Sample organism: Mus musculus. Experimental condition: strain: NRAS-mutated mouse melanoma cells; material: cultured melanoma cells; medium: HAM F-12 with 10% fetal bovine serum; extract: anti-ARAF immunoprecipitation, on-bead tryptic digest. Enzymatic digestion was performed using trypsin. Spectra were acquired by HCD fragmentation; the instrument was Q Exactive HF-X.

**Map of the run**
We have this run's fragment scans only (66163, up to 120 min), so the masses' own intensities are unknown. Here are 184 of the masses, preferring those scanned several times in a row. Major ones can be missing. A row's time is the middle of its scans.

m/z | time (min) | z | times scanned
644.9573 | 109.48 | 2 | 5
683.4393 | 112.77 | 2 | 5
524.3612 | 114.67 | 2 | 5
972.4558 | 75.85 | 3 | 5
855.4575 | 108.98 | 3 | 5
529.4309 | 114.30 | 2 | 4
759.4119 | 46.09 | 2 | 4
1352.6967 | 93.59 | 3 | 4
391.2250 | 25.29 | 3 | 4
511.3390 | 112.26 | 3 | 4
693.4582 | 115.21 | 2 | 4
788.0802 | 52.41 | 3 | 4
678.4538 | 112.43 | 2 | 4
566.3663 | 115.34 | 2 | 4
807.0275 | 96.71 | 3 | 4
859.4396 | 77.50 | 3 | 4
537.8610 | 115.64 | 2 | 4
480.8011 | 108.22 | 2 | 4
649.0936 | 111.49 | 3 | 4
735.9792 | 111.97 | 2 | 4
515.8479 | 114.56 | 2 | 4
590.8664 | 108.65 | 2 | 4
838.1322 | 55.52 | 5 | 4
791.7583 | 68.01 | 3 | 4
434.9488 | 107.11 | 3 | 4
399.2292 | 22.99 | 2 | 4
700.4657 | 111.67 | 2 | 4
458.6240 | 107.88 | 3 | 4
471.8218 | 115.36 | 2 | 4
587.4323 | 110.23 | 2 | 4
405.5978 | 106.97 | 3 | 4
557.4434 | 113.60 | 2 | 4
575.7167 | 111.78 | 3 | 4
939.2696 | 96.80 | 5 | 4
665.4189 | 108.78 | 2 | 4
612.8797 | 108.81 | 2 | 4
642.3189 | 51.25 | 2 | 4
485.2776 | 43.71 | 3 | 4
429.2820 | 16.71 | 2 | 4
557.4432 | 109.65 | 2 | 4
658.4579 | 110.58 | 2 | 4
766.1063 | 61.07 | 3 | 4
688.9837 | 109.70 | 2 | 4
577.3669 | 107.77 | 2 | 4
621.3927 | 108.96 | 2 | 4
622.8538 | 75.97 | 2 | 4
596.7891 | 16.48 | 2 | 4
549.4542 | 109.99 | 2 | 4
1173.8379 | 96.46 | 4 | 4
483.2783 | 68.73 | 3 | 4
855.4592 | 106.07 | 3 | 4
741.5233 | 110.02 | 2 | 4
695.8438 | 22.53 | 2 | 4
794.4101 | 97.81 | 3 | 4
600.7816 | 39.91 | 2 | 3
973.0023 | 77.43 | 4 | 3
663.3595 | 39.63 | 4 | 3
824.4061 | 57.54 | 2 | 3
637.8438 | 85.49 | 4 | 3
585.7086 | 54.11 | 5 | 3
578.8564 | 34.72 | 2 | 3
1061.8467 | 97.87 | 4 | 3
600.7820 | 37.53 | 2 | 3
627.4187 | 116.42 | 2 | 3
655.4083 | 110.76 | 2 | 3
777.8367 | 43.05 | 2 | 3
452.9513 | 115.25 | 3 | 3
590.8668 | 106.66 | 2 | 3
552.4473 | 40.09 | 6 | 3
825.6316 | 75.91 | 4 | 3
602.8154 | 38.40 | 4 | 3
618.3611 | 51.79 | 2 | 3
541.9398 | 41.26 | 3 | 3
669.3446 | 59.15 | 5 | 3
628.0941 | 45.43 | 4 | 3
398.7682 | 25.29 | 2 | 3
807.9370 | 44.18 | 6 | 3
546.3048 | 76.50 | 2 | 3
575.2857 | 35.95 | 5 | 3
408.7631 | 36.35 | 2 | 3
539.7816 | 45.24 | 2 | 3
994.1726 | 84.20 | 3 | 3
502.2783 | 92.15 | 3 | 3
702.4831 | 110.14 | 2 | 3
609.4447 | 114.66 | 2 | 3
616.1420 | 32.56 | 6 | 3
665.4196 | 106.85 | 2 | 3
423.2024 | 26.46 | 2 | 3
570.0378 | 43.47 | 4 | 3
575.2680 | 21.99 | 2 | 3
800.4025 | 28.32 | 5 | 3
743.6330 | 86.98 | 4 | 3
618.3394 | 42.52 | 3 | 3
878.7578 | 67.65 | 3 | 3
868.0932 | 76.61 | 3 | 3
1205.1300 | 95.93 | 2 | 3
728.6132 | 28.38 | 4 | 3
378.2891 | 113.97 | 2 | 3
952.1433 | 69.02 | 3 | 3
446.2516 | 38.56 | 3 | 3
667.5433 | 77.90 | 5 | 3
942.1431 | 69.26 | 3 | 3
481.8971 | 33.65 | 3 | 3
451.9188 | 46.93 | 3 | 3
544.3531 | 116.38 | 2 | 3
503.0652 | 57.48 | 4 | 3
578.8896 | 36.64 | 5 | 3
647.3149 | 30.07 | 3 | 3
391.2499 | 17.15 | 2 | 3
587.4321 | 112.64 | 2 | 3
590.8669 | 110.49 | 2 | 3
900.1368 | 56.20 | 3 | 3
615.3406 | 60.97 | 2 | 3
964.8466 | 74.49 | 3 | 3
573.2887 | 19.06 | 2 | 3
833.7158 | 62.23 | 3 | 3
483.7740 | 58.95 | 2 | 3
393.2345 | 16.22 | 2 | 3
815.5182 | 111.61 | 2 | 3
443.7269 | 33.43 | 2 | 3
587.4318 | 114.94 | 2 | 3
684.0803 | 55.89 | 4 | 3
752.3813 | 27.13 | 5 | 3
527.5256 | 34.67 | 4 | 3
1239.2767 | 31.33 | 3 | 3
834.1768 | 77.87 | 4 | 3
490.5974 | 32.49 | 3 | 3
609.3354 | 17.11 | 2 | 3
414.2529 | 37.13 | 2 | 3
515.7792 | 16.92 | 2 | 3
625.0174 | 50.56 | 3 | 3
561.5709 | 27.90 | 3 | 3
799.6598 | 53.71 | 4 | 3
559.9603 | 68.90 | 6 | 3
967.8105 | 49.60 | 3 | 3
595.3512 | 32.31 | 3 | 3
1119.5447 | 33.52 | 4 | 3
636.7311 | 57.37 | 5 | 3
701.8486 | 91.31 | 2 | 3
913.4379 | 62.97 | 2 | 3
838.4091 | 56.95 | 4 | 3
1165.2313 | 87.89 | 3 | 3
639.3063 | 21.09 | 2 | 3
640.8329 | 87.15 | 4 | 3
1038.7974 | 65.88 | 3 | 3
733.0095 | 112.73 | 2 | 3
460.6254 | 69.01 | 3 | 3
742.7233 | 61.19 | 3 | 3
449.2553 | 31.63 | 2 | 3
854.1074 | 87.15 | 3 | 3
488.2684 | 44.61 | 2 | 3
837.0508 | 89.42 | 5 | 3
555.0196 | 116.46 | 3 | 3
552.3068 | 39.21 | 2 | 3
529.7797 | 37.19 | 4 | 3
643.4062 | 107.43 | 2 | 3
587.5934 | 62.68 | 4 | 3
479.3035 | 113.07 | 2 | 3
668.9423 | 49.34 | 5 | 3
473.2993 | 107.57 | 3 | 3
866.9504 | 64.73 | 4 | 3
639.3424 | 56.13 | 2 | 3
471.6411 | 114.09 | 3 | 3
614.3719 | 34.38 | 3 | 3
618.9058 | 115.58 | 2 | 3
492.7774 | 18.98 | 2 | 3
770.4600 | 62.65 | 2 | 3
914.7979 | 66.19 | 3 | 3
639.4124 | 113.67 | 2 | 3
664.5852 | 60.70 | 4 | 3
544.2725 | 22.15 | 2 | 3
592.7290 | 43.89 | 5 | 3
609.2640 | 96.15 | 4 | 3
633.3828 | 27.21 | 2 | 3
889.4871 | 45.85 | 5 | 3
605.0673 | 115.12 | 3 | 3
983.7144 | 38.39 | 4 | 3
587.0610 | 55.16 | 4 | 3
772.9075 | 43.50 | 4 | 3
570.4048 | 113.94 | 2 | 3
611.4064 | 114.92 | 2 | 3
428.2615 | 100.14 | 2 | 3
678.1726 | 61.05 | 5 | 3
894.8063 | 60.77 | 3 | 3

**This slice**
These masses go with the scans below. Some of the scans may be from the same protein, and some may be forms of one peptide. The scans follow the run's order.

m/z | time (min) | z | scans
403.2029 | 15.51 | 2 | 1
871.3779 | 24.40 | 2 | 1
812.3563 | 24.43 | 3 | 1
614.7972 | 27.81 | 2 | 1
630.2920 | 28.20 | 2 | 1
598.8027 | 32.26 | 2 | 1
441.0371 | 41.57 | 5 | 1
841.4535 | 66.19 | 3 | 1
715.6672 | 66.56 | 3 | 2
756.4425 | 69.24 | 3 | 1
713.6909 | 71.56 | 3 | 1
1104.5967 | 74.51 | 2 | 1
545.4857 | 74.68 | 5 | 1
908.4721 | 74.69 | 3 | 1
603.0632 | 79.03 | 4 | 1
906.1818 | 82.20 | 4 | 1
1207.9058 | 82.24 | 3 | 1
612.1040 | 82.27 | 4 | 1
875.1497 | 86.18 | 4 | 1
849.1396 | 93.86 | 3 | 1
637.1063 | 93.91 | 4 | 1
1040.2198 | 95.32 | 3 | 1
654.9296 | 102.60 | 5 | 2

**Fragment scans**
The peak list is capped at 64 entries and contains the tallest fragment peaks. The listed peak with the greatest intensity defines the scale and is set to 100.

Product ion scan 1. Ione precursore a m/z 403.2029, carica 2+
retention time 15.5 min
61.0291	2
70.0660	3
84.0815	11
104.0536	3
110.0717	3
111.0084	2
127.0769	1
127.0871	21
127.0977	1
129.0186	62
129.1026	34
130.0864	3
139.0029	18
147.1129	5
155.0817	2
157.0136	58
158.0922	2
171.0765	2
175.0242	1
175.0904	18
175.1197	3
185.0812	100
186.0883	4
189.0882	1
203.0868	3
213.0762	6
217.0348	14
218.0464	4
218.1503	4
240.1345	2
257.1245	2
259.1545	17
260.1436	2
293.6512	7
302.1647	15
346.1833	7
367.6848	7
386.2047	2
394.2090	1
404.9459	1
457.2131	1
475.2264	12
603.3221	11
Ion assignments: [(84.0815, "Imm-K-17"), (104.0536, "Imm-M"), (158.0922, "y1-17"), (175.0904, "a2"), (175.1197, "y1"), (203.0868, "b2"), (293.6512, "y5-17(2+)"), (302.1647, "y5(2+)"), (346.1833, "y3"), (367.6848, "y6(2+)"), (457.2131, "y4-18"), (475.2264, "y4"), (603.3221, "y5")]
Rank 1: AMKENGR (0.99)
Source protein: ATP-dependent RNA helicase DDX3X (Ddx3x, Q62167) (or a close relative)

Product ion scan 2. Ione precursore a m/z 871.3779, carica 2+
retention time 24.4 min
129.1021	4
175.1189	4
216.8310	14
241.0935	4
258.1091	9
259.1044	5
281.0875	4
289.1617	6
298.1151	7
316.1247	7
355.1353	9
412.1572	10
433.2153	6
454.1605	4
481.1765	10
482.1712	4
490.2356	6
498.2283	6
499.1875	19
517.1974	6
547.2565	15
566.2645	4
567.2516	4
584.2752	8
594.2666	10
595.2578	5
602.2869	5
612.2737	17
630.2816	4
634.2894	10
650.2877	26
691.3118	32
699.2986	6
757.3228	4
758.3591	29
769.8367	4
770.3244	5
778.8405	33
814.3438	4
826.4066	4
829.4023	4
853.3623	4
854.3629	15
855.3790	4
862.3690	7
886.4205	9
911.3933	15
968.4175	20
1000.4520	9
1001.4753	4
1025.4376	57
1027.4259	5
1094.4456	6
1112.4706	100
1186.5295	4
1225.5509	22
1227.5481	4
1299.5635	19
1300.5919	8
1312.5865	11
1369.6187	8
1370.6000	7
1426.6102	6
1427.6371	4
Ion assignments: [(175.1189, "y1"), (241.0935, "b4-18"), (259.1044, "b4"), (289.1617, "y3"), (298.1151, "b5-18"), (316.1247, "b5"), (355.1353, "b6-18"), (412.1572, "b7-18"), (433.2153, "y5"), (490.2356, "y6"), (499.1875, "b8-18"), (517.1974, "b8"), (547.2565, "y7"), (602.2869, "a9"), (612.2737, "b9-18"), (630.2816, "b9"), (634.2894, "y8"), (691.3118, "y9"), (699.2986, "b10-18"), (862.3690, "precursor-18(2+)"), (911.3933, "y11"), (968.4175, "y12"), (1025.4376, "y13"), (1112.4706, "y14"), (1225.5509, "y15"), (1312.5865, "y16"), (1369.6187, "y17")]
Rank 1: GGSGGGGSISGGGYGSGGGSGGR (0.99)
Source protein: Keratin, type II cytoskeletal 2 epidermal (KRT2, P35908, Homo sapiens) (or a close relative), a common contaminant

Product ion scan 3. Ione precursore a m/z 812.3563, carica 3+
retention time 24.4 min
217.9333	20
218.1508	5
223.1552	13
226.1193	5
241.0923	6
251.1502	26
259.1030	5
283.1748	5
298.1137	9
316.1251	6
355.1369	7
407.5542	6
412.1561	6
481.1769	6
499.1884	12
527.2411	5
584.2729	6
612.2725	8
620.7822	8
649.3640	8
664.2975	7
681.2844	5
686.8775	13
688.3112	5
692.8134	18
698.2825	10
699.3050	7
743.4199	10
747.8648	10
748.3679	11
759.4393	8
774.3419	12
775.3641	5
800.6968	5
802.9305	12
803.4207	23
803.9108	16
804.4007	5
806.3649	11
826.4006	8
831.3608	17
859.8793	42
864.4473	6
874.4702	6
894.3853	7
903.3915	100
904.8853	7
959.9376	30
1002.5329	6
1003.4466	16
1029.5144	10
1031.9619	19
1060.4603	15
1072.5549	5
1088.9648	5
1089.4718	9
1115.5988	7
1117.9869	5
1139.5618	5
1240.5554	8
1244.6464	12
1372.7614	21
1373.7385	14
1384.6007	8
Relative to scan 2, the neutral mass is about 693.31 Da heavier. Recurring here: that scan's b4 and b5. Moved by the same mass: that scan's y7 to 1240.5554 (y15 here), y9 to 1384.6007 (y17 here).
Ion assignments: [(241.0923, "b4-18"), (259.1030, "b4"), (298.1137, "b5-18"), (316.1251, "b5"), (355.1369, "b6-18"), (412.1561, "b7-18"), (499.1884, "b8-18"), (612.2725, "b9-18"), (620.7822, "y15(2+)"), (664.2975, "y16(2+)"), (692.8134, "y17(2+)"), (699.3050, "b10-18"), (774.3419, "b11"), (806.3649, "precursor-18(3+)"), (831.3608, "b12"), (859.8793, "y21(2+)"), (894.3853, "y22-18(2+)"), (903.3915, "y22(2+)"), (959.9376, "y23(2+)"), (1003.4466, "y24(2+)"), (1031.9619, "y25(2+)"), (1060.4603, "y26(2+)"), (1088.9648, "y27(2+)"), (1089.4718, "y27(2+) iso1"), (1240.5554, "y15"), (1384.6007, "y17")]
Rank 1: GGSGGGGSISGGGYGSGGGSGGRYGSGGGSK (0.90)
Source protein: Keratin, type II cytoskeletal 2 epidermal (KRT2, P35908, Homo sapiens) (or a close relative), a common contaminant

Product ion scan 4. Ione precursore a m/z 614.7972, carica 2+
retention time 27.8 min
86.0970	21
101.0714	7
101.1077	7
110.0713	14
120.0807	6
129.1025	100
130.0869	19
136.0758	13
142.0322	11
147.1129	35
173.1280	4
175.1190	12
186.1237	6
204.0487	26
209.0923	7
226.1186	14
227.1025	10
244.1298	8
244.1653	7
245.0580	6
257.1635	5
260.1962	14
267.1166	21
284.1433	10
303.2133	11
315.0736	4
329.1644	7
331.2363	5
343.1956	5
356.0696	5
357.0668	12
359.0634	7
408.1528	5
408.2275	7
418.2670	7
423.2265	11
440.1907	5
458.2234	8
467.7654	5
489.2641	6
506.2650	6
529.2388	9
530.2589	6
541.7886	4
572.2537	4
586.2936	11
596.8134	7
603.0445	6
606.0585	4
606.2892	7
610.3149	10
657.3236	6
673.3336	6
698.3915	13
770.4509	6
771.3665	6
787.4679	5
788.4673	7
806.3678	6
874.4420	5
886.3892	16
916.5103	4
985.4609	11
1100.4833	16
Ion assignments: [(86.0970, "Imm-L/I"), (101.1077, "a1"), (129.1025, "y1-18"), (130.0869, "y1-17"), (136.0758, "Imm-Y"), (147.1129, "y1"), (226.1186, "b2-18"), (227.1025, "b2-17"), (244.1298, "b2"), (260.1962, "y2"), (329.1644, "y5(2+)"), (343.1956, "b3"), (423.2265, "y3"), (458.2234, "b4"), (586.2936, "y4"), (606.2892, "precursor-17(2+)"), (657.3236, "y5"), (771.3665, "y6"), (806.3678, "b7"), (886.3892, "y7"), (985.4609, "y8"), (1100.4833, "y9")]
Rank 1: KDVDNAYM[Dioxidation]IK (0.90)
Source protein: Keratin, type II cytoskeletal 2 epidermal (KRT2, P35908, Homo sapiens) (or a close relative), a common contaminant

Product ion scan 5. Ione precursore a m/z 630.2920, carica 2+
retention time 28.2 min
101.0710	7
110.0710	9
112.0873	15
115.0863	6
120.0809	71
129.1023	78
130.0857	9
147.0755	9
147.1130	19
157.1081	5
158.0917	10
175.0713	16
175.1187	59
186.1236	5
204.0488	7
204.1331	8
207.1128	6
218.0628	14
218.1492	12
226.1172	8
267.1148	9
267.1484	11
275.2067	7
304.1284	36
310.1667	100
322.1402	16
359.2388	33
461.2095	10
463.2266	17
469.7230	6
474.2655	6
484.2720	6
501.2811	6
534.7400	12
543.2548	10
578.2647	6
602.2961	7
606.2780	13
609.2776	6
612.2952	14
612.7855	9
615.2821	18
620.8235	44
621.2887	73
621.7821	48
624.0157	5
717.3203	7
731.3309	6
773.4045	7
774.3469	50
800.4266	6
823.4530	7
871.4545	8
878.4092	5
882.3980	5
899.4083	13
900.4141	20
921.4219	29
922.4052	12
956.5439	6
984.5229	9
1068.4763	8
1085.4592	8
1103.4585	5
Ion assignments: [(112.0873, "Imm-R-17"), (120.0809, "Imm-F"), (147.0755, "a2"), (157.1081, "y1-18"), (158.0917, "y1-17"), (175.0713, "b2"), (175.1187, "y1"), (304.1284, "b3-18"), (310.1667, "y6(2+)"), (322.1402, "b3"), (461.2095, "y9-17(2+)"), (463.2266, "y5"), (469.7230, "y9(2+)"), (534.7400, "y10-17(2+)"), (543.2548, "y10(2+)"), (578.2647, "y11-17(2+)"), (602.2961, "y6-17"), (621.2887, "precursor-18(2+)"), (621.7821, "precursor-17(2+)"), (717.3203, "y7-17"), (774.3469, "y8-17"), (921.4219, "y9-17"), (1068.4763, "y10-17"), (1085.4592, "b11")]
Rank 1: SSFFGDRGSGSR (0.90)
Source protein: ATP-dependent RNA helicase DDX3X (Ddx3x, Q62167)

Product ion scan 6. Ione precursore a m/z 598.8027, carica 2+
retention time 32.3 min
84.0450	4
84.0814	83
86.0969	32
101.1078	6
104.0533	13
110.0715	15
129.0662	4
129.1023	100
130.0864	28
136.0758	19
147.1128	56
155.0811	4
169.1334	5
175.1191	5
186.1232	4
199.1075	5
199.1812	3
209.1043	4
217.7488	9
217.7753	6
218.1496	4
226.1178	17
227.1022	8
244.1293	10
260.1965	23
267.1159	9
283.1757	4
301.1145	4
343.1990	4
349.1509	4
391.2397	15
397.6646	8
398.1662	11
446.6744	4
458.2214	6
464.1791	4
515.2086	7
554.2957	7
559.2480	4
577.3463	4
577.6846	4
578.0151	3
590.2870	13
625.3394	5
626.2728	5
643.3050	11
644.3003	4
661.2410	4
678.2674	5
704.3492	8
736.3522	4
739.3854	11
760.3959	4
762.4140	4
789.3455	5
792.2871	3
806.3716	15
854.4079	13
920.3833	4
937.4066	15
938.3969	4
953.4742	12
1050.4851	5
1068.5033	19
Against scan 4, this peptide measures about 31.99 Da lighter. Shared peaks include scan 4's b2, b3, b4, b7, y1 and y2. Moved by the same mass: that scan's y3 to 391.2397, y4 to 554.2957, y5 to 625.3394, y6 to 739.3854, y7 to 854.4079.
Ion assignments: [(84.0814, "Imm-K-17"), (86.0969, "Imm-L/I"), (101.1078, "a1"), (104.0533, "Imm-M"), (129.1023, "y1-18"), (130.0864, "y1-17"), (136.0758, "Imm-Y"), (147.1128, "y1"), (226.1178, "b2-18"), (227.1022, "b2-17"), (244.1293, "b2"), (260.1965, "y2"), (301.1145, "internal DNA"), (343.1990, "b3"), (349.1509, "internal NAY"), (391.2397, "y3"), (458.2214, "b4"), (464.1791, "internal DNAY"), (554.2957, "y4"), (590.2870, "precursor-17(2+)"), (625.3394, "y5"), (626.2728, "b6-17"), (643.3050, "b6"), (739.3854, "y6"), (789.3455, "b7-17"), (806.3716, "b7"), (854.4079, "y7"), (920.3833, "b8-17"), (937.4066, "b8"), (953.4742, "y8"), (1050.4851, "b9"), (1068.5033, "y9")]
Rank 1: KDVDNAYMIK (0.99)
Source protein: Keratin, type II cytoskeletal 2 epidermal (KRT2, P35908, Homo sapiens) (or a close relative), a common contaminant

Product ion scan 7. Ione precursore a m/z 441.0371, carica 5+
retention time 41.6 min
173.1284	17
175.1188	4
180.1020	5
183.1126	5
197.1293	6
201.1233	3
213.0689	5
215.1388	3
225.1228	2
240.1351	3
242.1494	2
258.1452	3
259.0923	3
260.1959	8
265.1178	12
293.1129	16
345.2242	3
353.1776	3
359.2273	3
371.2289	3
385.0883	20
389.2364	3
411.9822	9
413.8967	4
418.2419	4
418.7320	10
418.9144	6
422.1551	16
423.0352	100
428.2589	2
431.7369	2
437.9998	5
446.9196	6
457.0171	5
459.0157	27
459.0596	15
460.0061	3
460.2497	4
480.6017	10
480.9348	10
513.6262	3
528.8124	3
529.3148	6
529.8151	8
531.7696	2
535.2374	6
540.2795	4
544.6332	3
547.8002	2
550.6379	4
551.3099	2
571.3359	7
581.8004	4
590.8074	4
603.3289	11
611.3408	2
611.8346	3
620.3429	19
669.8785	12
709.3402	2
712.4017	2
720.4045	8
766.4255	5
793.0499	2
Ion assignments: [(240.1351, "internal TVG-18"), (258.1452, "internal TVG"), (260.1959, "y2"), (265.1178, "a2"), (293.1129, "b2"), (359.2273, "y6(2+)"), (371.2289, "y3-18"), (389.2364, "y3"), (413.8967, "y11(3+)"), (422.1551, "b3"), (446.9196, "y12(3+)"), (480.6017, "y13(3+)"), (480.9348, "y13(3+) iso1"), (513.6262, "y14(3+)"), (535.2374, "b4"), (611.3408, "y11-18(2+)"), (611.8346, "y11-17(2+)"), (620.3429, "y11(2+)"), (669.8785, "y12(2+)"), (720.4045, "y13(2+)")]
Rank 1: YEELQVTVGRHGDSLKEIK (0.99)
Source protein: Keratin, type II cytoskeletal 2 epidermal (KRT2, P35908, Homo sapiens) (or a close relative), a common contaminant

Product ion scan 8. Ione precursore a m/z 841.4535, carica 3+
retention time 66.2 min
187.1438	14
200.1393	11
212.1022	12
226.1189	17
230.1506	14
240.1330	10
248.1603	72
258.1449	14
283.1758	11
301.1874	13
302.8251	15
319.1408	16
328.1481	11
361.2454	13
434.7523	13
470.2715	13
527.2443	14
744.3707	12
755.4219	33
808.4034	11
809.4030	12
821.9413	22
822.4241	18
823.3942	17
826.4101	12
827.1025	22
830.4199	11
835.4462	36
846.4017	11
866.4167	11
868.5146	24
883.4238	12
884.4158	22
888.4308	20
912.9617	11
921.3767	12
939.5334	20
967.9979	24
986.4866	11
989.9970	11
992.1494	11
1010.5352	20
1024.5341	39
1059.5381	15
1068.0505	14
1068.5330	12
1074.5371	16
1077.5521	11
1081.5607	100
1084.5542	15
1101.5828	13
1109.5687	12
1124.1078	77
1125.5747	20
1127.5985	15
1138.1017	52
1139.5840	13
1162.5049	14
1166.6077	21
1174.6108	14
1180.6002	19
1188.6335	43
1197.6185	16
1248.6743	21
Ion assignments: [(230.1506, "y2-18"), (248.1603, "y2"), (361.2454, "y3"), (434.7523, "b9(2+)"), (470.2715, "b10(2+)"), (755.4219, "b8"), (835.4462, "precursor-18(3+)"), (868.5146, "b9"), (939.5334, "b10"), (967.9979, "b18(2+)"), (1024.5341, "b19(2+)"), (1081.5607, "b20(2+)"), (1084.5542, "y9-17"), (1101.5828, "y9"), (1127.5985, "b12"), (1138.1017, "b21(2+)"), (1188.6335, "b22(2+)"), (1248.6743, "y10")]
Rank 1: TGRVGNLGLATSFFNERNINITK (0.50); TGRVGNLGLATSFFNERNLNITK (0.50)
These differ only by I and L, which have the same mass.
Source protein: ATP-dependent RNA helicase DDX3X (Ddx3x, Q62167) (or a close relative)

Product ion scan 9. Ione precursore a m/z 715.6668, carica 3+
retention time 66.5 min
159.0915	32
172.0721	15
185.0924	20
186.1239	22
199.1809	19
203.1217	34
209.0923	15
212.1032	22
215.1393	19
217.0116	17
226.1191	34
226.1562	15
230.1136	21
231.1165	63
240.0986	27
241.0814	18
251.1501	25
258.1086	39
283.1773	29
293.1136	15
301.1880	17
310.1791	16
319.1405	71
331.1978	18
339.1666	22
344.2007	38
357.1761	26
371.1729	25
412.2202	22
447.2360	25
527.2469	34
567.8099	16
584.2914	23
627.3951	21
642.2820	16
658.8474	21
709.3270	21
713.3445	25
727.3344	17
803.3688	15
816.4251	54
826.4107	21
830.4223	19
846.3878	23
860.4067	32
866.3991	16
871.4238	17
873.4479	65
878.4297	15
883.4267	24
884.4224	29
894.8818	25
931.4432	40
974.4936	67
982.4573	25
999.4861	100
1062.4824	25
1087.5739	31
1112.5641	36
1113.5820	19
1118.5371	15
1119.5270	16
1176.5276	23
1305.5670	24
Ion assignments: [(159.0915, "Imm-W"), (230.1136, "a2"), (240.0986, "b2-18"), (241.0814, "b2-17"), (258.1086, "b2"), (310.1791, "y2"), (339.1666, "b3-18"), (357.1761, "b3"), (371.1729, "internal PSW"), (447.2360, "y3"), (584.2914, "y4"), (709.3270, "b6-18"), (713.3445, "y5"), (727.3344, "b6"), (846.3878, "y13(2+)"), (860.4067, "y6"), (931.4432, "y7"), (1062.4824, "y8"), (1176.5276, "y9"), (1305.5670, "y10")]
Rank 1: QEVPSWLENMAFEHHYK (0.99)
Source protein: ATP-dependent RNA helicase DDX3X (Ddx3x, Q62167) (or a close relative)
Further peaks fit a co-eluting peptide: MVIITGPPEAQFK [z=2] - b2 231.1165, b3 344.2007, y7 816.4251, y8 873.4479, y9 974.4936, y10 1087.5739

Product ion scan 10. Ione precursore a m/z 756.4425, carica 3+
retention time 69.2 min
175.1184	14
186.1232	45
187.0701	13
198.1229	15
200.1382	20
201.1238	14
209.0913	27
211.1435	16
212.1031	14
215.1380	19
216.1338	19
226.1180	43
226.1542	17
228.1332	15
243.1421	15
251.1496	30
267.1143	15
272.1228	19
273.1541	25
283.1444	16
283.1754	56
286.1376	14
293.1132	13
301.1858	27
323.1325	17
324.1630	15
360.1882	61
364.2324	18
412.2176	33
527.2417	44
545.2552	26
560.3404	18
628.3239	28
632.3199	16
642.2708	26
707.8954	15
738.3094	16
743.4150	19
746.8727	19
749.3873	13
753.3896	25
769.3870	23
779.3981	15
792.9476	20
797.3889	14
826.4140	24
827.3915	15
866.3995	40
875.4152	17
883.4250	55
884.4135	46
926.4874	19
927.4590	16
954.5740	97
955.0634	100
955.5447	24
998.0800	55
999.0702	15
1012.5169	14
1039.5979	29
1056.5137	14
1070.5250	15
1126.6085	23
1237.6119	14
Ion assignments: [(273.1541, "b3"), (286.1376, "internal GLD"), (360.1882, "b4"), (560.3404, "y5"), (707.8954, "y14(2+)"), (743.4150, "y15(2+)"), (792.9476, "y16(2+)"), (954.5740, "b10"), (998.0800, "y20(2+)"), (1126.6085, "y11-17")]
Rank 1: SGKSPILVATAVAARGLDISNVK (0.90)
Source protein: ATP-dependent RNA helicase DDX3X (Ddx3x, Q62167) (or a close relative)

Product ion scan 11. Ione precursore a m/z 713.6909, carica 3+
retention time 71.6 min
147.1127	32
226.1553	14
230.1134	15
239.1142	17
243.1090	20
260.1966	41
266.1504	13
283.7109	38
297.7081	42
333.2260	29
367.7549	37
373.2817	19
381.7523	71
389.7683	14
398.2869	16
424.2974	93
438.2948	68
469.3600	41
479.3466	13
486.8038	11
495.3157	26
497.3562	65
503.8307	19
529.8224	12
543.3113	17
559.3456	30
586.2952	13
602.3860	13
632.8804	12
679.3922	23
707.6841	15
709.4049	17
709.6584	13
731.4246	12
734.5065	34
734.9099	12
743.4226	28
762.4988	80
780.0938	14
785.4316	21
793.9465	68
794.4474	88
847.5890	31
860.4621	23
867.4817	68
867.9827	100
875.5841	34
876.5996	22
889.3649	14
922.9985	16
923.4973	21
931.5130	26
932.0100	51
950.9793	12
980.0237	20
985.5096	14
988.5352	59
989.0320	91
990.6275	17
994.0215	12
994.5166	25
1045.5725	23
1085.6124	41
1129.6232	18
Ion assignments: [(239.1142, "b2"), (543.3113, "y9(2+)"), (707.6841, "precursor-18(3+)"), (731.4246, "y6"), (860.4621, "y7"), (889.3649, "b8-18"), (950.9793, "y16(2+)"), (1085.6124, "y9")]
Rank 1: HTMMFSATFPKEIQMLAR (0.60)
Source protein: ATP-dependent RNA helicase DDX3X (Ddx3x, Q62167) (or a close relative), if the peptide is right

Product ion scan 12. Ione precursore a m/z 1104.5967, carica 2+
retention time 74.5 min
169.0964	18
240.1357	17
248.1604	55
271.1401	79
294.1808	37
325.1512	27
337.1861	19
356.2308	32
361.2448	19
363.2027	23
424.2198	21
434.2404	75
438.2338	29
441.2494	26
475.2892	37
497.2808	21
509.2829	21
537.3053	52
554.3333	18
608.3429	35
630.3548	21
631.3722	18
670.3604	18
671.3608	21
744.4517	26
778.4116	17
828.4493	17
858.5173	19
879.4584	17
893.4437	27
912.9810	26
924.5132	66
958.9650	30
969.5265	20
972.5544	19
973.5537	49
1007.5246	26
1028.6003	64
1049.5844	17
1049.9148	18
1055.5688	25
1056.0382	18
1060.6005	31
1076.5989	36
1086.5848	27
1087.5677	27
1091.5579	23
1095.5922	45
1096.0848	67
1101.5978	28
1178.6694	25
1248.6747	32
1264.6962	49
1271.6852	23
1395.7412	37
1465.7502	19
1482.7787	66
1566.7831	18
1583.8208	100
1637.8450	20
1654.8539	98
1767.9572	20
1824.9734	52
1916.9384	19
Ion assignments: [(248.1604, "y2"), (271.1401, "b3"), (361.2448, "y3"), (424.2198, "b5-17"), (441.2494, "b5"), (475.2892, "y4"), (537.3053, "b6-17"), (554.3333, "b6"), (608.3429, "b7-17"), (858.5173, "y7"), (912.9810, "y16(2+)"), (969.5265, "y17(2+)"), (1095.5922, "precursor-18(2+)"), (1096.0848, "precursor-17(2+)"), (1101.5978, "y9"), (1248.6747, "y10"), (1395.7412, "y11"), (1465.7502, "y12-17"), (1482.7787, "y12"), (1566.7831, "y13-17"), (1583.8208, "y13"), (1637.8450, "y14-17"), (1654.8539, "y14"), (1767.9572, "y15"), (1824.9734, "y16")]
Rank 1: VGNLGLATSFFNERNINITK (0.50); VGNLGLATSFFNERNLNITK (0.50)
These differ only by I and L, which have the same mass.
Source protein: ATP-dependent RNA helicase DDX3X (Ddx3x, Q62167) (or a close relative)

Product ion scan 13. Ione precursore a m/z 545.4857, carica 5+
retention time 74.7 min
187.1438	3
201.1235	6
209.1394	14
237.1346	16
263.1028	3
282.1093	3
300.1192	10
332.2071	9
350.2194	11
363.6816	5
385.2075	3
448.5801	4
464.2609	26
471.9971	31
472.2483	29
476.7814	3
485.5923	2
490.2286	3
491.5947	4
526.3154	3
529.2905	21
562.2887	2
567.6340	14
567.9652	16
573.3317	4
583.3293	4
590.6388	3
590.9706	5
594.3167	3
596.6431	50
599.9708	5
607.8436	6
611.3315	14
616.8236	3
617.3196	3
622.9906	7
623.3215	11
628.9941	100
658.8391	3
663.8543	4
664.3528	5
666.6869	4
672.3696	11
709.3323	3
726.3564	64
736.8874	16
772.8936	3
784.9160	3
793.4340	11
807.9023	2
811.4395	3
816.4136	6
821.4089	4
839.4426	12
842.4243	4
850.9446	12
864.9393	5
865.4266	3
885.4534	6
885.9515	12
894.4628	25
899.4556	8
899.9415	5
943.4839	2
Ion assignments: [(209.1394, "a2"), (237.1346, "b2"), (263.1028, "internal FD"), (282.1093, "internal PSD-18"), (300.1192, "internal PSD"), (332.2071, "b3-18"), (350.2194, "b3"), (363.6816, "b6(2+)"), (448.5801, "y11(3+)"), (464.2609, "b4"), (476.7814, "y8(2+)"), (490.2286, "internal INFD"), (491.5947, "y12(3+)"), (526.3154, "y9(2+)"), (529.2905, "y13(3+)"), (567.6340, "y14(3+)"), (567.9652, "y14(3+) iso1"), (596.6431, "y15(3+)"), (607.8436, "y10(2+)"), (611.3315, "b5"), (617.3196, "b11-18(2+)"), (628.9941, "y16(3+)"), (663.8543, "y11-17(2+)"), (664.3528, "y11-17(2+) iso1"), (666.6869, "y17(3+)"), (672.3696, "y11(2+)"), (709.3323, "b6-17"), (726.3564, "b6"), (736.8874, "y12(2+)"), (784.9160, "y13-17(2+)"), (793.4340, "y13(2+)"), (839.4426, "b7"), (842.4243, "y14-17(2+)"), (850.9446, "y14(2+)"), (885.4534, "y15-18(2+)"), (885.9515, "y15-17(2+)"), (894.4628, "y15(2+)")]
Rank 1: HVINFDLPSDIEEYVHRIGRTGR (0.99)
Source protein: ATP-dependent RNA helicase DDX3X (Ddx3x, Q62167) (or a close relative)

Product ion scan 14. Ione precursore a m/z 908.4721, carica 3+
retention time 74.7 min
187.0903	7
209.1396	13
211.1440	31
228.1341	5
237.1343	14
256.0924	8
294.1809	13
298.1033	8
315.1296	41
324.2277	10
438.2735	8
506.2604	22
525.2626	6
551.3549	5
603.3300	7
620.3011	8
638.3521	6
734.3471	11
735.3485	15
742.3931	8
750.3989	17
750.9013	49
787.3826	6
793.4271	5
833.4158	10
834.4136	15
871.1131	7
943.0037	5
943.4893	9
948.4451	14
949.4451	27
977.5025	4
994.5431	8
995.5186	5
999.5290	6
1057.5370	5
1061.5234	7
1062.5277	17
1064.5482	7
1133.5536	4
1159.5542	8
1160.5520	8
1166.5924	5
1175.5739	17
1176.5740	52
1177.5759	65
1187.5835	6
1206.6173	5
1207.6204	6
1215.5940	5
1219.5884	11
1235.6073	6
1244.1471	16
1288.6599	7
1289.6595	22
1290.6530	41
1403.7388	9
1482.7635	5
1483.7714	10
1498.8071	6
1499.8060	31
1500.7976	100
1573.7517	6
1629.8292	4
Ion assignments: [(209.1396, "a2"), (237.1343, "b2"), (793.4271, "y13(2+)"), (943.0037, "y16(2+)"), (999.5290, "y17(2+)"), (1187.5835, "y20(2+)"), (1235.6073, "y21-17(2+)"), (1244.1471, "y21(2+)")]
Rank 1: HVINFDLPSDIEEYVHRIGRTGR (0.60)
Source protein: ATP-dependent RNA helicase DDX3X (Ddx3x, Q62167) (or a close relative), if the peptide is right
Further peaks fit a co-eluting peptide: NAEPLINLDVNNPDFK [z=2] - y2 294.1809, b3 315.1296, y4 506.2604, b5 525.2626, y5 620.3011, b6 638.3521, y6 734.3471, y7 833.4158, y8 948.4451, y9 1061.5234, y10 1175.5739, y11 1288.6599

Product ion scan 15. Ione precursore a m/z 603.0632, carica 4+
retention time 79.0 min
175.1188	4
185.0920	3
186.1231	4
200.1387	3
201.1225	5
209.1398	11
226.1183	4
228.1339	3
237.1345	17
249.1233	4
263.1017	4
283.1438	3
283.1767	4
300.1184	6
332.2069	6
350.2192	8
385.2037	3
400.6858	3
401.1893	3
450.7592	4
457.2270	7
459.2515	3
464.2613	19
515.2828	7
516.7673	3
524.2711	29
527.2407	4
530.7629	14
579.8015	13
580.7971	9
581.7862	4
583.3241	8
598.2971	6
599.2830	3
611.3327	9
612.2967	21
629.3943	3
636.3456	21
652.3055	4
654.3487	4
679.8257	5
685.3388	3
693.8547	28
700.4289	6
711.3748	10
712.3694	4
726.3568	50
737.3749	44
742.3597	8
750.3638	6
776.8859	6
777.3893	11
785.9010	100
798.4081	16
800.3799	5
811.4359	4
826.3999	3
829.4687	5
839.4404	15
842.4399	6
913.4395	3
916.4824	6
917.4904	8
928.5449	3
Against scan 13, the neutral mass is about 314.17 Da lighter. Shared peaks include that scan's b2, b3, b4, b5, b6 and b7. Shifted by that mass, divided by the ion's charge: that scan's y10(2+) to 450.7592 (y7(2+) here), y11(2+) to 515.2828 (y8(2+) here), y12(2+) to 579.8015 (y9(2+) here), y13(2+) to 636.3456 (y10(2+) here), y14(2+) to 693.8547 (y11(2+) here).
Ion assignments: [(175.1188, "y1"), (185.0920, "internal PS"), (200.1387, "internal IN-28"), (209.1398, "a2"), (228.1339, "internal IN"), (237.1345, "b2"), (263.1017, "internal FD"), (300.1184, "internal PSD"), (332.2069, "b3-18"), (350.2192, "b3"), (450.7592, "y7(2+)"), (464.2613, "b4"), (515.2828, "y8(2+)"), (524.2711, "y13(3+)"), (579.8015, "y9(2+)"), (611.3327, "b5"), (636.3456, "y10(2+)"), (693.8547, "y11(2+)"), (726.3568, "b6"), (737.3749, "y12(2+)"), (777.3893, "y13-17(2+)"), (785.9010, "y13(2+)"), (839.4404, "b7"), (842.4399, "y14(2+)")]
Rank 1: HVINFDLPSDIEEYVHRIGR (0.99)
Source protein: ATP-dependent RNA helicase DDX3X (Ddx3x, Q62167) (or a close relative)

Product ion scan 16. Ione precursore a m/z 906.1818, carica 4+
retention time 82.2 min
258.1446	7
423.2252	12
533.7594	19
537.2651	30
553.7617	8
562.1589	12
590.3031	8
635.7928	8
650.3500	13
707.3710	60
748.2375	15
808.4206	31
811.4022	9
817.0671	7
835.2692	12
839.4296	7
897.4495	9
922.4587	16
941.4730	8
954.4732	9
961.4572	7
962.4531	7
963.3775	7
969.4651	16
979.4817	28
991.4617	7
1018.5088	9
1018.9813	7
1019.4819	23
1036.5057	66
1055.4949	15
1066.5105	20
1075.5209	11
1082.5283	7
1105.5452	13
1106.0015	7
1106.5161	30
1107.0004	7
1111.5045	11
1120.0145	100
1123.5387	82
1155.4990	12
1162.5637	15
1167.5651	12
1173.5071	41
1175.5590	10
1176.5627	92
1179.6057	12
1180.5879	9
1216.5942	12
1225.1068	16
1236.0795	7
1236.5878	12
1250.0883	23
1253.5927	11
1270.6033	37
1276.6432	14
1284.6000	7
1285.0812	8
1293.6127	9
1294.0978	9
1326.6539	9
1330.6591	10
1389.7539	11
Ion assignments: [(258.1446, "y2-18"), (423.2252, "y3"), (537.2651, "y4"), (553.7617, "y11-17(2+)"), (562.1589, "b5"), (635.7928, "b11(2+)"), (650.3500, "y5"), (707.3710, "y6"), (748.2375, "b6"), (808.4206, "y7"), (817.0671, "y22(3+)"), (835.2692, "b7"), (922.4587, "y8"), (961.4572, "y9-18"), (962.4531, "y9-17"), (963.3775, "b8"), (979.4817, "y9"), (991.4617, "b17(2+)"), (1018.5088, "y10-18"), (1019.4819, "y10-17"), (1036.5057, "y10"), (1055.4949, "b18(2+)"), (1075.5209, "y19-18(2+)"), (1105.5452, "y11-18"), (1106.5161, "y11-17"), (1111.5045, "b19-17(2+)"), (1120.0145, "b19(2+)"), (1123.5387, "y11"), (1155.4990, "b10-18"), (1167.5651, "b20-18(2+)"), (1173.5071, "b10"), (1176.5627, "b20(2+)"), (1216.5942, "y22-17(2+)"), (1225.1068, "y22(2+)"), (1250.0883, "b21(2+)"), (1253.5927, "y12-17"), (1270.6033, "y12"), (1284.6000, "b22-18(2+)"), (1285.0812, "b22-17(2+)"), (1293.6127, "b22(2+)")]
Rank 1: SDEDDWSKPLPPSERLEQELFSGGNTGINFEK (0.99)
Source protein: ATP-dependent RNA helicase DDX3X (Ddx3x, Q62167) (or a close relative)

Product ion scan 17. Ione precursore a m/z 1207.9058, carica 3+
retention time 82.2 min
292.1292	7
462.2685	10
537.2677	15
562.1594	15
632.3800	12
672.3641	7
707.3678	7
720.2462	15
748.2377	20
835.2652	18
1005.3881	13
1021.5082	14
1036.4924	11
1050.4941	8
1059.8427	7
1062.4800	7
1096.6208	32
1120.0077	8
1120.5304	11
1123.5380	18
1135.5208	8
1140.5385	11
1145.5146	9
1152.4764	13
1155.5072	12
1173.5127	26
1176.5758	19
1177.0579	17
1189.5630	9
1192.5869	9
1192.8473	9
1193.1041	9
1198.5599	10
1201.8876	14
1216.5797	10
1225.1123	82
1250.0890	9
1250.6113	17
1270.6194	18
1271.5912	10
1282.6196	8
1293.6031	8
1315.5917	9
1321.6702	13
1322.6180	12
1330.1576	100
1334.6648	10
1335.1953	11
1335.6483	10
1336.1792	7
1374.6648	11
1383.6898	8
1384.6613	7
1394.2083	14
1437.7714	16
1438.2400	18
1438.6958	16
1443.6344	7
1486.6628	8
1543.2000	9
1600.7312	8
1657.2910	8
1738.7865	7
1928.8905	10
Same neutral mass as scan 16, in a different charge state and at about the same time. Recurring here: that scan's b21(2+), b22(2+), y4, y6, y10, y11, y12 and y22(2+).
Ion assignments: [(292.1292, "internal FSG"), (537.2677, "y4"), (562.1594, "b5"), (707.3678, "y6"), (720.2462, "a6"), (748.2377, "b6"), (835.2652, "b7"), (1036.4924, "y10"), (1120.0077, "b19(2+)"), (1123.5380, "y11"), (1145.5146, "a10"), (1155.5072, "b10-18"), (1173.5127, "b10"), (1176.5758, "b20(2+)"), (1201.8876, "precursor-18(3+)"), (1216.5797, "y22-17(2+)"), (1225.1123, "y22(2+)"), (1250.0890, "b21(2+)"), (1270.6194, "y12"), (1293.6031, "b22(2+)"), (1321.6702, "y24-17(2+)"), (1330.1576, "y24(2+)"), (1383.6898, "y13"), (1394.2083, "y25(2+)"), (1486.6628, "b27(2+)"), (1543.2000, "b28(2+)")]
Rank 1: SDEDDWSKPLPPSERLEQELFSGGNTGINFEK (0.90)
Source protein: ATP-dependent RNA helicase DDX3X (Ddx3x, Q62167) (or a close relative)

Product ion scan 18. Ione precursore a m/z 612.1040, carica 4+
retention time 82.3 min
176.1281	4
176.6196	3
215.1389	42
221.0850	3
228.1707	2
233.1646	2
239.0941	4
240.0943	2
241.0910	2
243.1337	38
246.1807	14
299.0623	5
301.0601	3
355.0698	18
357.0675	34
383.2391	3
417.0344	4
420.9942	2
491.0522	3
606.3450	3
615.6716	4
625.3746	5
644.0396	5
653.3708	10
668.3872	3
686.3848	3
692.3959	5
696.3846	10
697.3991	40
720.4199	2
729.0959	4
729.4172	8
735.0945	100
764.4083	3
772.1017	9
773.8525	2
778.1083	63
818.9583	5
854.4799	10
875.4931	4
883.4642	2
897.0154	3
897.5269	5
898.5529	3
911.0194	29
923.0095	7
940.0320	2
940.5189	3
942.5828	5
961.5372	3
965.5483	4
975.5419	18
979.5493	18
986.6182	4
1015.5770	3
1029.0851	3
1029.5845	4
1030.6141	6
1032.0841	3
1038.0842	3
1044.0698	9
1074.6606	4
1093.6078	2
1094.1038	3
Ion assignments: [(215.1389, "a2"), (228.1707, "y2-18"), (243.1337, "b2"), (246.1807, "y2"), (383.2391, "y3"), (625.3746, "y16(3+)"), (668.3872, "y17(3+)"), (697.3991, "y18(3+)"), (735.0945, "y19(3+)"), (778.1083, "y20(3+)"), (940.0320, "b16(2+)"), (1032.0841, "b18(2+)")]
Rank 1: IEISELNRVIQRLQGEIAHVK (0.90)
Source protein: Keratin, type II cytoskeletal 2 epidermal (KRT2, P35908, Homo sapiens) (or a close relative), a common contaminant

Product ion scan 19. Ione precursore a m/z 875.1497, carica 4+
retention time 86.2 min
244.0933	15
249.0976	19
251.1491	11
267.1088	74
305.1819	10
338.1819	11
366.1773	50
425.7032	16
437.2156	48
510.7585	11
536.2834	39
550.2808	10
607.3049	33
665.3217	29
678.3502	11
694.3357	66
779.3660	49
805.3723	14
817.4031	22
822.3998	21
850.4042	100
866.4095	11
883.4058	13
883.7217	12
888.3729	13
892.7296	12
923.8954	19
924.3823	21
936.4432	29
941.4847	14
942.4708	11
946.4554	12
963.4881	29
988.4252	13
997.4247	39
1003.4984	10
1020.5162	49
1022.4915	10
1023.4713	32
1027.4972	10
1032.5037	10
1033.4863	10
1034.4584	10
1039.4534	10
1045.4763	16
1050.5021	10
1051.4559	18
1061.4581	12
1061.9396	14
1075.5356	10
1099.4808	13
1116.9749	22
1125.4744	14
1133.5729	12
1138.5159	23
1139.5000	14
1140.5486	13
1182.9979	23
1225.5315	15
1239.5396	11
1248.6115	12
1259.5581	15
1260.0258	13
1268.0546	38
Ion assignments: [(305.1819, "y3"), (550.2808, "y6"), (607.3049, "y7"), (694.3357, "y8"), (805.3723, "y9-17"), (822.3998, "y9"), (888.3729, "b8"), (936.4432, "y10"), (1023.4713, "b19(2+)"), (1033.4863, "y21-18(2+)"), (1034.4584, "y11-17"), (1051.4559, "y11"), (1138.5159, "y12"), (1225.5315, "y13")]
Rank 1: S[Phospho]HVAVENALGLDQQFAGLDLNSSDNQSGGSTASK (0.85)
Source protein: ATP-dependent RNA helicase DDX3X (Ddx3x, Q62167)

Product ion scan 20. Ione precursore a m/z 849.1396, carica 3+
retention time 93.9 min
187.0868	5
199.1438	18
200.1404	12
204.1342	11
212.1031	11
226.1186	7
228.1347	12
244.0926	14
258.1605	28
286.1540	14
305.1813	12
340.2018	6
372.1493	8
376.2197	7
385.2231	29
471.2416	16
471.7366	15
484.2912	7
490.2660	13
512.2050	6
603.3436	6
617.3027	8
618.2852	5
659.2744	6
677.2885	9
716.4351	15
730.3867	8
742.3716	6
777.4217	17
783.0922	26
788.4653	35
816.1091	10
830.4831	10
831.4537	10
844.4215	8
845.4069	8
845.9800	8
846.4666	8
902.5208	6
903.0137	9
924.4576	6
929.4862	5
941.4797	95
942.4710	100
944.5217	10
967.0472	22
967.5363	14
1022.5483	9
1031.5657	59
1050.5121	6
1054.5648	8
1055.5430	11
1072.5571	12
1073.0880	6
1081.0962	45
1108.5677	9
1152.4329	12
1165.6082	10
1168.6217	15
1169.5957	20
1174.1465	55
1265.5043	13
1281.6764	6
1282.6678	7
Ion assignments: [(199.1438, "b2"), (204.1342, "y2"), (305.1813, "y3"), (376.2197, "y4"), (385.2231, "b3"), (471.2416, "internal VEEI"), (484.2912, "b4"), (490.2660, "y5"), (603.3436, "y6"), (716.4351, "y7"), (742.3716, "b6"), (783.0922, "y20(3+)"), (788.4653, "y14(2+)"), (831.4537, "y8"), (845.9800, "y15(2+)"), (902.5208, "y16(2+)"), (967.0472, "y17(2+)"), (1022.5483, "y18-18(2+)"), (1031.5657, "y18(2+)"), (1081.0962, "y19(2+)"), (1165.6082, "y20-17(2+)"), (1174.1465, "y20(2+)")]
Rank 1: VVWVEEIDKRSFLLDLLNATGK (0.50); VVWVEELDKRSFLLDLLNATGK (0.50)
These differ only by I and L, which have the same mass.
Source protein: ATP-dependent RNA helicase DDX3X (Ddx3x, Q62167) (or a close relative)

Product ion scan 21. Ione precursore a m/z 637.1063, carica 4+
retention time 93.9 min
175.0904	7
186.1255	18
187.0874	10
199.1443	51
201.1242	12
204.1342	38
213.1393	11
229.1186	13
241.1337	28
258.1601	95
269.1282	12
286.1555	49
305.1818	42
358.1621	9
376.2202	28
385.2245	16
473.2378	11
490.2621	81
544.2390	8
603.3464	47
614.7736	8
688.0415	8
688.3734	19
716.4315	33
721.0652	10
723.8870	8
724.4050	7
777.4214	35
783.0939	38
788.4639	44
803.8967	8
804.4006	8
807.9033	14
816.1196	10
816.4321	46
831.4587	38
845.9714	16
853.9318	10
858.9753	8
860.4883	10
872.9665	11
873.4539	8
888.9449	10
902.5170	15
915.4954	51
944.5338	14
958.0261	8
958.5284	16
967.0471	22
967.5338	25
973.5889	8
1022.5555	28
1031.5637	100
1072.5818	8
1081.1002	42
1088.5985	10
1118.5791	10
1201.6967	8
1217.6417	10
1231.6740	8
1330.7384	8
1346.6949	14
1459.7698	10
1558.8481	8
Ion assignments: [(186.1255, "y2-18"), (199.1443, "b2"), (201.1242, "internal VE-28"), (204.1342, "y2"), (229.1186, "internal VE"), (258.1601, "internal VW-28"), (286.1555, "internal VW"), (305.1818, "y3"), (358.1621, "internal VEE"), (376.2202, "y4"), (385.2245, "b3"), (473.2378, "y5-17"), (490.2621, "y5"), (544.2390, "internal WVEE"), (603.3464, "y6"), (688.0415, "y18(3+)"), (688.3734, "y18(3+) iso1"), (716.4315, "y7"), (721.0652, "y19(3+)"), (783.0939, "y20(3+)"), (788.4639, "y14(2+)"), (816.1196, "y21(3+)"), (831.4587, "y8"), (845.9714, "y15(2+)"), (902.5170, "y16(2+)"), (915.4954, "b15(2+)"), (944.5338, "y9"), (958.0261, "y17-18(2+)"), (958.5284, "y17-17(2+)"), (967.0471, "y17(2+)"), (1022.5555, "y18-18(2+)"), (1031.5637, "y18(2+)"), (1072.5818, "y19-17(2+)"), (1081.1002, "y19(2+)")]
Rank 1: VVWVEEIDKRSFLLDLLNATGK (0.50); VVWVEELDKRSFLLDLLNATGK (0.50)
These differ only by I and L, which have the same mass.
Source protein: ATP-dependent RNA helicase DDX3X (Ddx3x, Q62167) (or a close relative)

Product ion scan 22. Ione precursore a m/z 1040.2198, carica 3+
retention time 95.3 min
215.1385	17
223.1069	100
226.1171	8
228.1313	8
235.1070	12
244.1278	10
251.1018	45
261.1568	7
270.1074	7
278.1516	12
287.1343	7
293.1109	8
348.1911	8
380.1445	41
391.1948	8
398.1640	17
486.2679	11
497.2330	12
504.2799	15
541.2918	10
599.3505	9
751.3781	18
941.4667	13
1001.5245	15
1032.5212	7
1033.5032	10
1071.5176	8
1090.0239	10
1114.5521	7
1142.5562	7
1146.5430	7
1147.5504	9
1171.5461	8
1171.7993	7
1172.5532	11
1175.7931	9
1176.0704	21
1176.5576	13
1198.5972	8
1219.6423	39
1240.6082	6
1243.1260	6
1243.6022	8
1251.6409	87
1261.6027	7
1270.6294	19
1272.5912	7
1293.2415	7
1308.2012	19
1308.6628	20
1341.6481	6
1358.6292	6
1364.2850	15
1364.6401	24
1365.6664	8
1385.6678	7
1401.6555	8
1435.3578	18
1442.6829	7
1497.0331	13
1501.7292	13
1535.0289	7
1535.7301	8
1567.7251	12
Ion assignments: [(226.1171, "b3-18"), (244.1278, "b3"), (270.1074, "internal DGP"), (348.1911, "internal IYA"), (391.1948, "b4"), (486.2679, "b5-18"), (504.2799, "b5"), (599.3505, "b6-18"), (751.3781, "y14(2+)"), (1090.0239, "y20(2+)"), (1219.6423, "y23-64(2+)"), (1243.1260, "y23-17(2+)"), (1251.6409, "y23(2+)"), (1501.7292, "y14")]
Rank 1: TAAFLLPILSQIYADGPGEALRAM[Oxidation]KENGR (0.60)
Source protein: ATP-dependent RNA helicase DDX3X (Ddx3x, Q62167), if the peptide is right

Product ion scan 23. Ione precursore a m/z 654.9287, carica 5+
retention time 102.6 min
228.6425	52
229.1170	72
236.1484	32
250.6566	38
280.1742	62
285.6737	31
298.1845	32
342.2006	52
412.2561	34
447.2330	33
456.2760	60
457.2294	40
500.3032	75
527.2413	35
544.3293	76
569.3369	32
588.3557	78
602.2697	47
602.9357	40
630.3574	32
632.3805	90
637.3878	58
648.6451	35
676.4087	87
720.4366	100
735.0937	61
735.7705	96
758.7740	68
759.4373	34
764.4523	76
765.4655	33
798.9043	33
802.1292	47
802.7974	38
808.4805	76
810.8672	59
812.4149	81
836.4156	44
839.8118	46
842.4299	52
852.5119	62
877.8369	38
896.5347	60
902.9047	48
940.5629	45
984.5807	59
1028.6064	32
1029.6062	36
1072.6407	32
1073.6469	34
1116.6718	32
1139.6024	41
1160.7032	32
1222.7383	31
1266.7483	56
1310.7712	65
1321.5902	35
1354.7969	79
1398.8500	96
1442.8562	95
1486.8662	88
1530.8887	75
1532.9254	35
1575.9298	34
Ion assignments: [(229.1170, "b2"), (342.2006, "b3"), (447.2330, "y3"), (457.2294, "b4"), (602.2697, "y14(3+)"), (764.4523, "b7-18"), (810.8672, "y12(2+)"), (902.9047, "y14(2+)")]
Rank 1: DLLDLLVEAKQEVPSWLENM[Oxidation]AFEHHYK (0.60)
Source protein: ATP-dependent RNA helicase DDX3X (Ddx3x, Q62167) (or a close relative), if the peptide is right

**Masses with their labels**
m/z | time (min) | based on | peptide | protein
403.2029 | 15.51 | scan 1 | AMKENGR | Ddx3x (or a close relative)
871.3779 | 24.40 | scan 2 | GGSGGGGSISGGGYGSGGGSGGR | KRT2 of Homo sapiens (or a close relative), a contaminant
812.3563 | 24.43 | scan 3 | GGSGGGGSISGGGYGSGGGSGGRYGSGGGSK | KRT2 of Homo sapiens (or a close relative), a contaminant
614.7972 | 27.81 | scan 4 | KDVDNAYM[Dioxidation]IK | KRT2 of Homo sapiens (or a close relative), a contaminant
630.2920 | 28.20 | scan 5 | SSFFGDRGSGSR | Ddx3x
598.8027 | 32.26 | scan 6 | KDVDNAYMIK | KRT2 of Homo sapiens (or a close relative), a contaminant
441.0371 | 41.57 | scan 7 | YEELQVTVGRHGDSLKEIK | KRT2 of Homo sapiens (or a close relative), a contaminant
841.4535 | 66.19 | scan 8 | TGRVGNLGLATSFFNERNINITK (I or L uncertain) | Ddx3x (or a close relative)
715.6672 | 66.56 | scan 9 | QEVPSWLENMAFEHHYK | Ddx3x (or a close relative)
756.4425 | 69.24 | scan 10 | SGKSPILVATAVAARGLDISNVK | Ddx3x (or a close relative)
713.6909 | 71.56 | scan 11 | HTMMFSATFPKEIQMLAR (uncertain) | Ddx3x (or a close relative), if the peptide is right
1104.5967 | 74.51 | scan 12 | VGNLGLATSFFNERNINITK (I or L uncertain) | Ddx3x (or a close relative)
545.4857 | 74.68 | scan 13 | HVINFDLPSDIEEYVHRIGRTGR | Ddx3x (or a close relative)
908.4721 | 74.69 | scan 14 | HVINFDLPSDIEEYVHRIGRTGR (uncertain) | Ddx3x (or a close relative), if the peptide is right
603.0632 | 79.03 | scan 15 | HVINFDLPSDIEEYVHRIGR | Ddx3x (or a close relative)
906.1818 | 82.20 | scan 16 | SDEDDWSKPLPPSERLEQELFSGGNTGINFEK | Ddx3x (or a close relative)
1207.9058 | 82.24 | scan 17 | SDEDDWSKPLPPSERLEQELFSGGNTGINFEK | Ddx3x (or a close relative)
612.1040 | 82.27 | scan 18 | IEISELNRVIQRLQGEIAHVK | KRT2 of Homo sapiens (or a close relative), a contaminant
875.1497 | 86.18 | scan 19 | S[Phospho]HVAVENALGLDQQFAGLDLNSSDNQSGGSTASK | Ddx3x
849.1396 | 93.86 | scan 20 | VVWVEEIDKRSFLLDLLNATGK (I or L uncertain) | Ddx3x (or a close relative)
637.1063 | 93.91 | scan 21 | VVWVEEIDKRSFLLDLLNATGK (I or L uncertain) | Ddx3x (or a close relative)
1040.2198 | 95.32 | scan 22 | TAAFLLPILSQIYADGPGEALRAM[Oxidation]KENGR (uncertain) | Ddx3x, if the peptide is right
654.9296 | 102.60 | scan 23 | DLLDLLVEAKQEVPSWLENM[Oxidation]AFEHHYK (uncertain) | Ddx3x (or a close relative), if the peptide is right

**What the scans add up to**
- Scans 1, 5, 8, 9, 10, 12, 13, 15, 16, 17, 19, 20 and 21: 11 peptides of ATP-dependent RNA helicase DDX3X (Ddx3x, Q62167). These scans cover residues 2-35, 82-93, 131-162, 253-259, 419-440, 489-554 and 565-581 of its 662 residues. 9 of the peptides could also come from a close relative. Scans 11, 14, 22 and 23 may belong here too.
- Scans 2, 3, 4, 6, 7 and 18: 5 peptides of Keratin, type II cytoskeletal 2 epidermal (KRT2, P35908, Homo sapiens), a common contaminant. These scans cover residues 287-296, 375-414 and 550-580 of its 639 residues.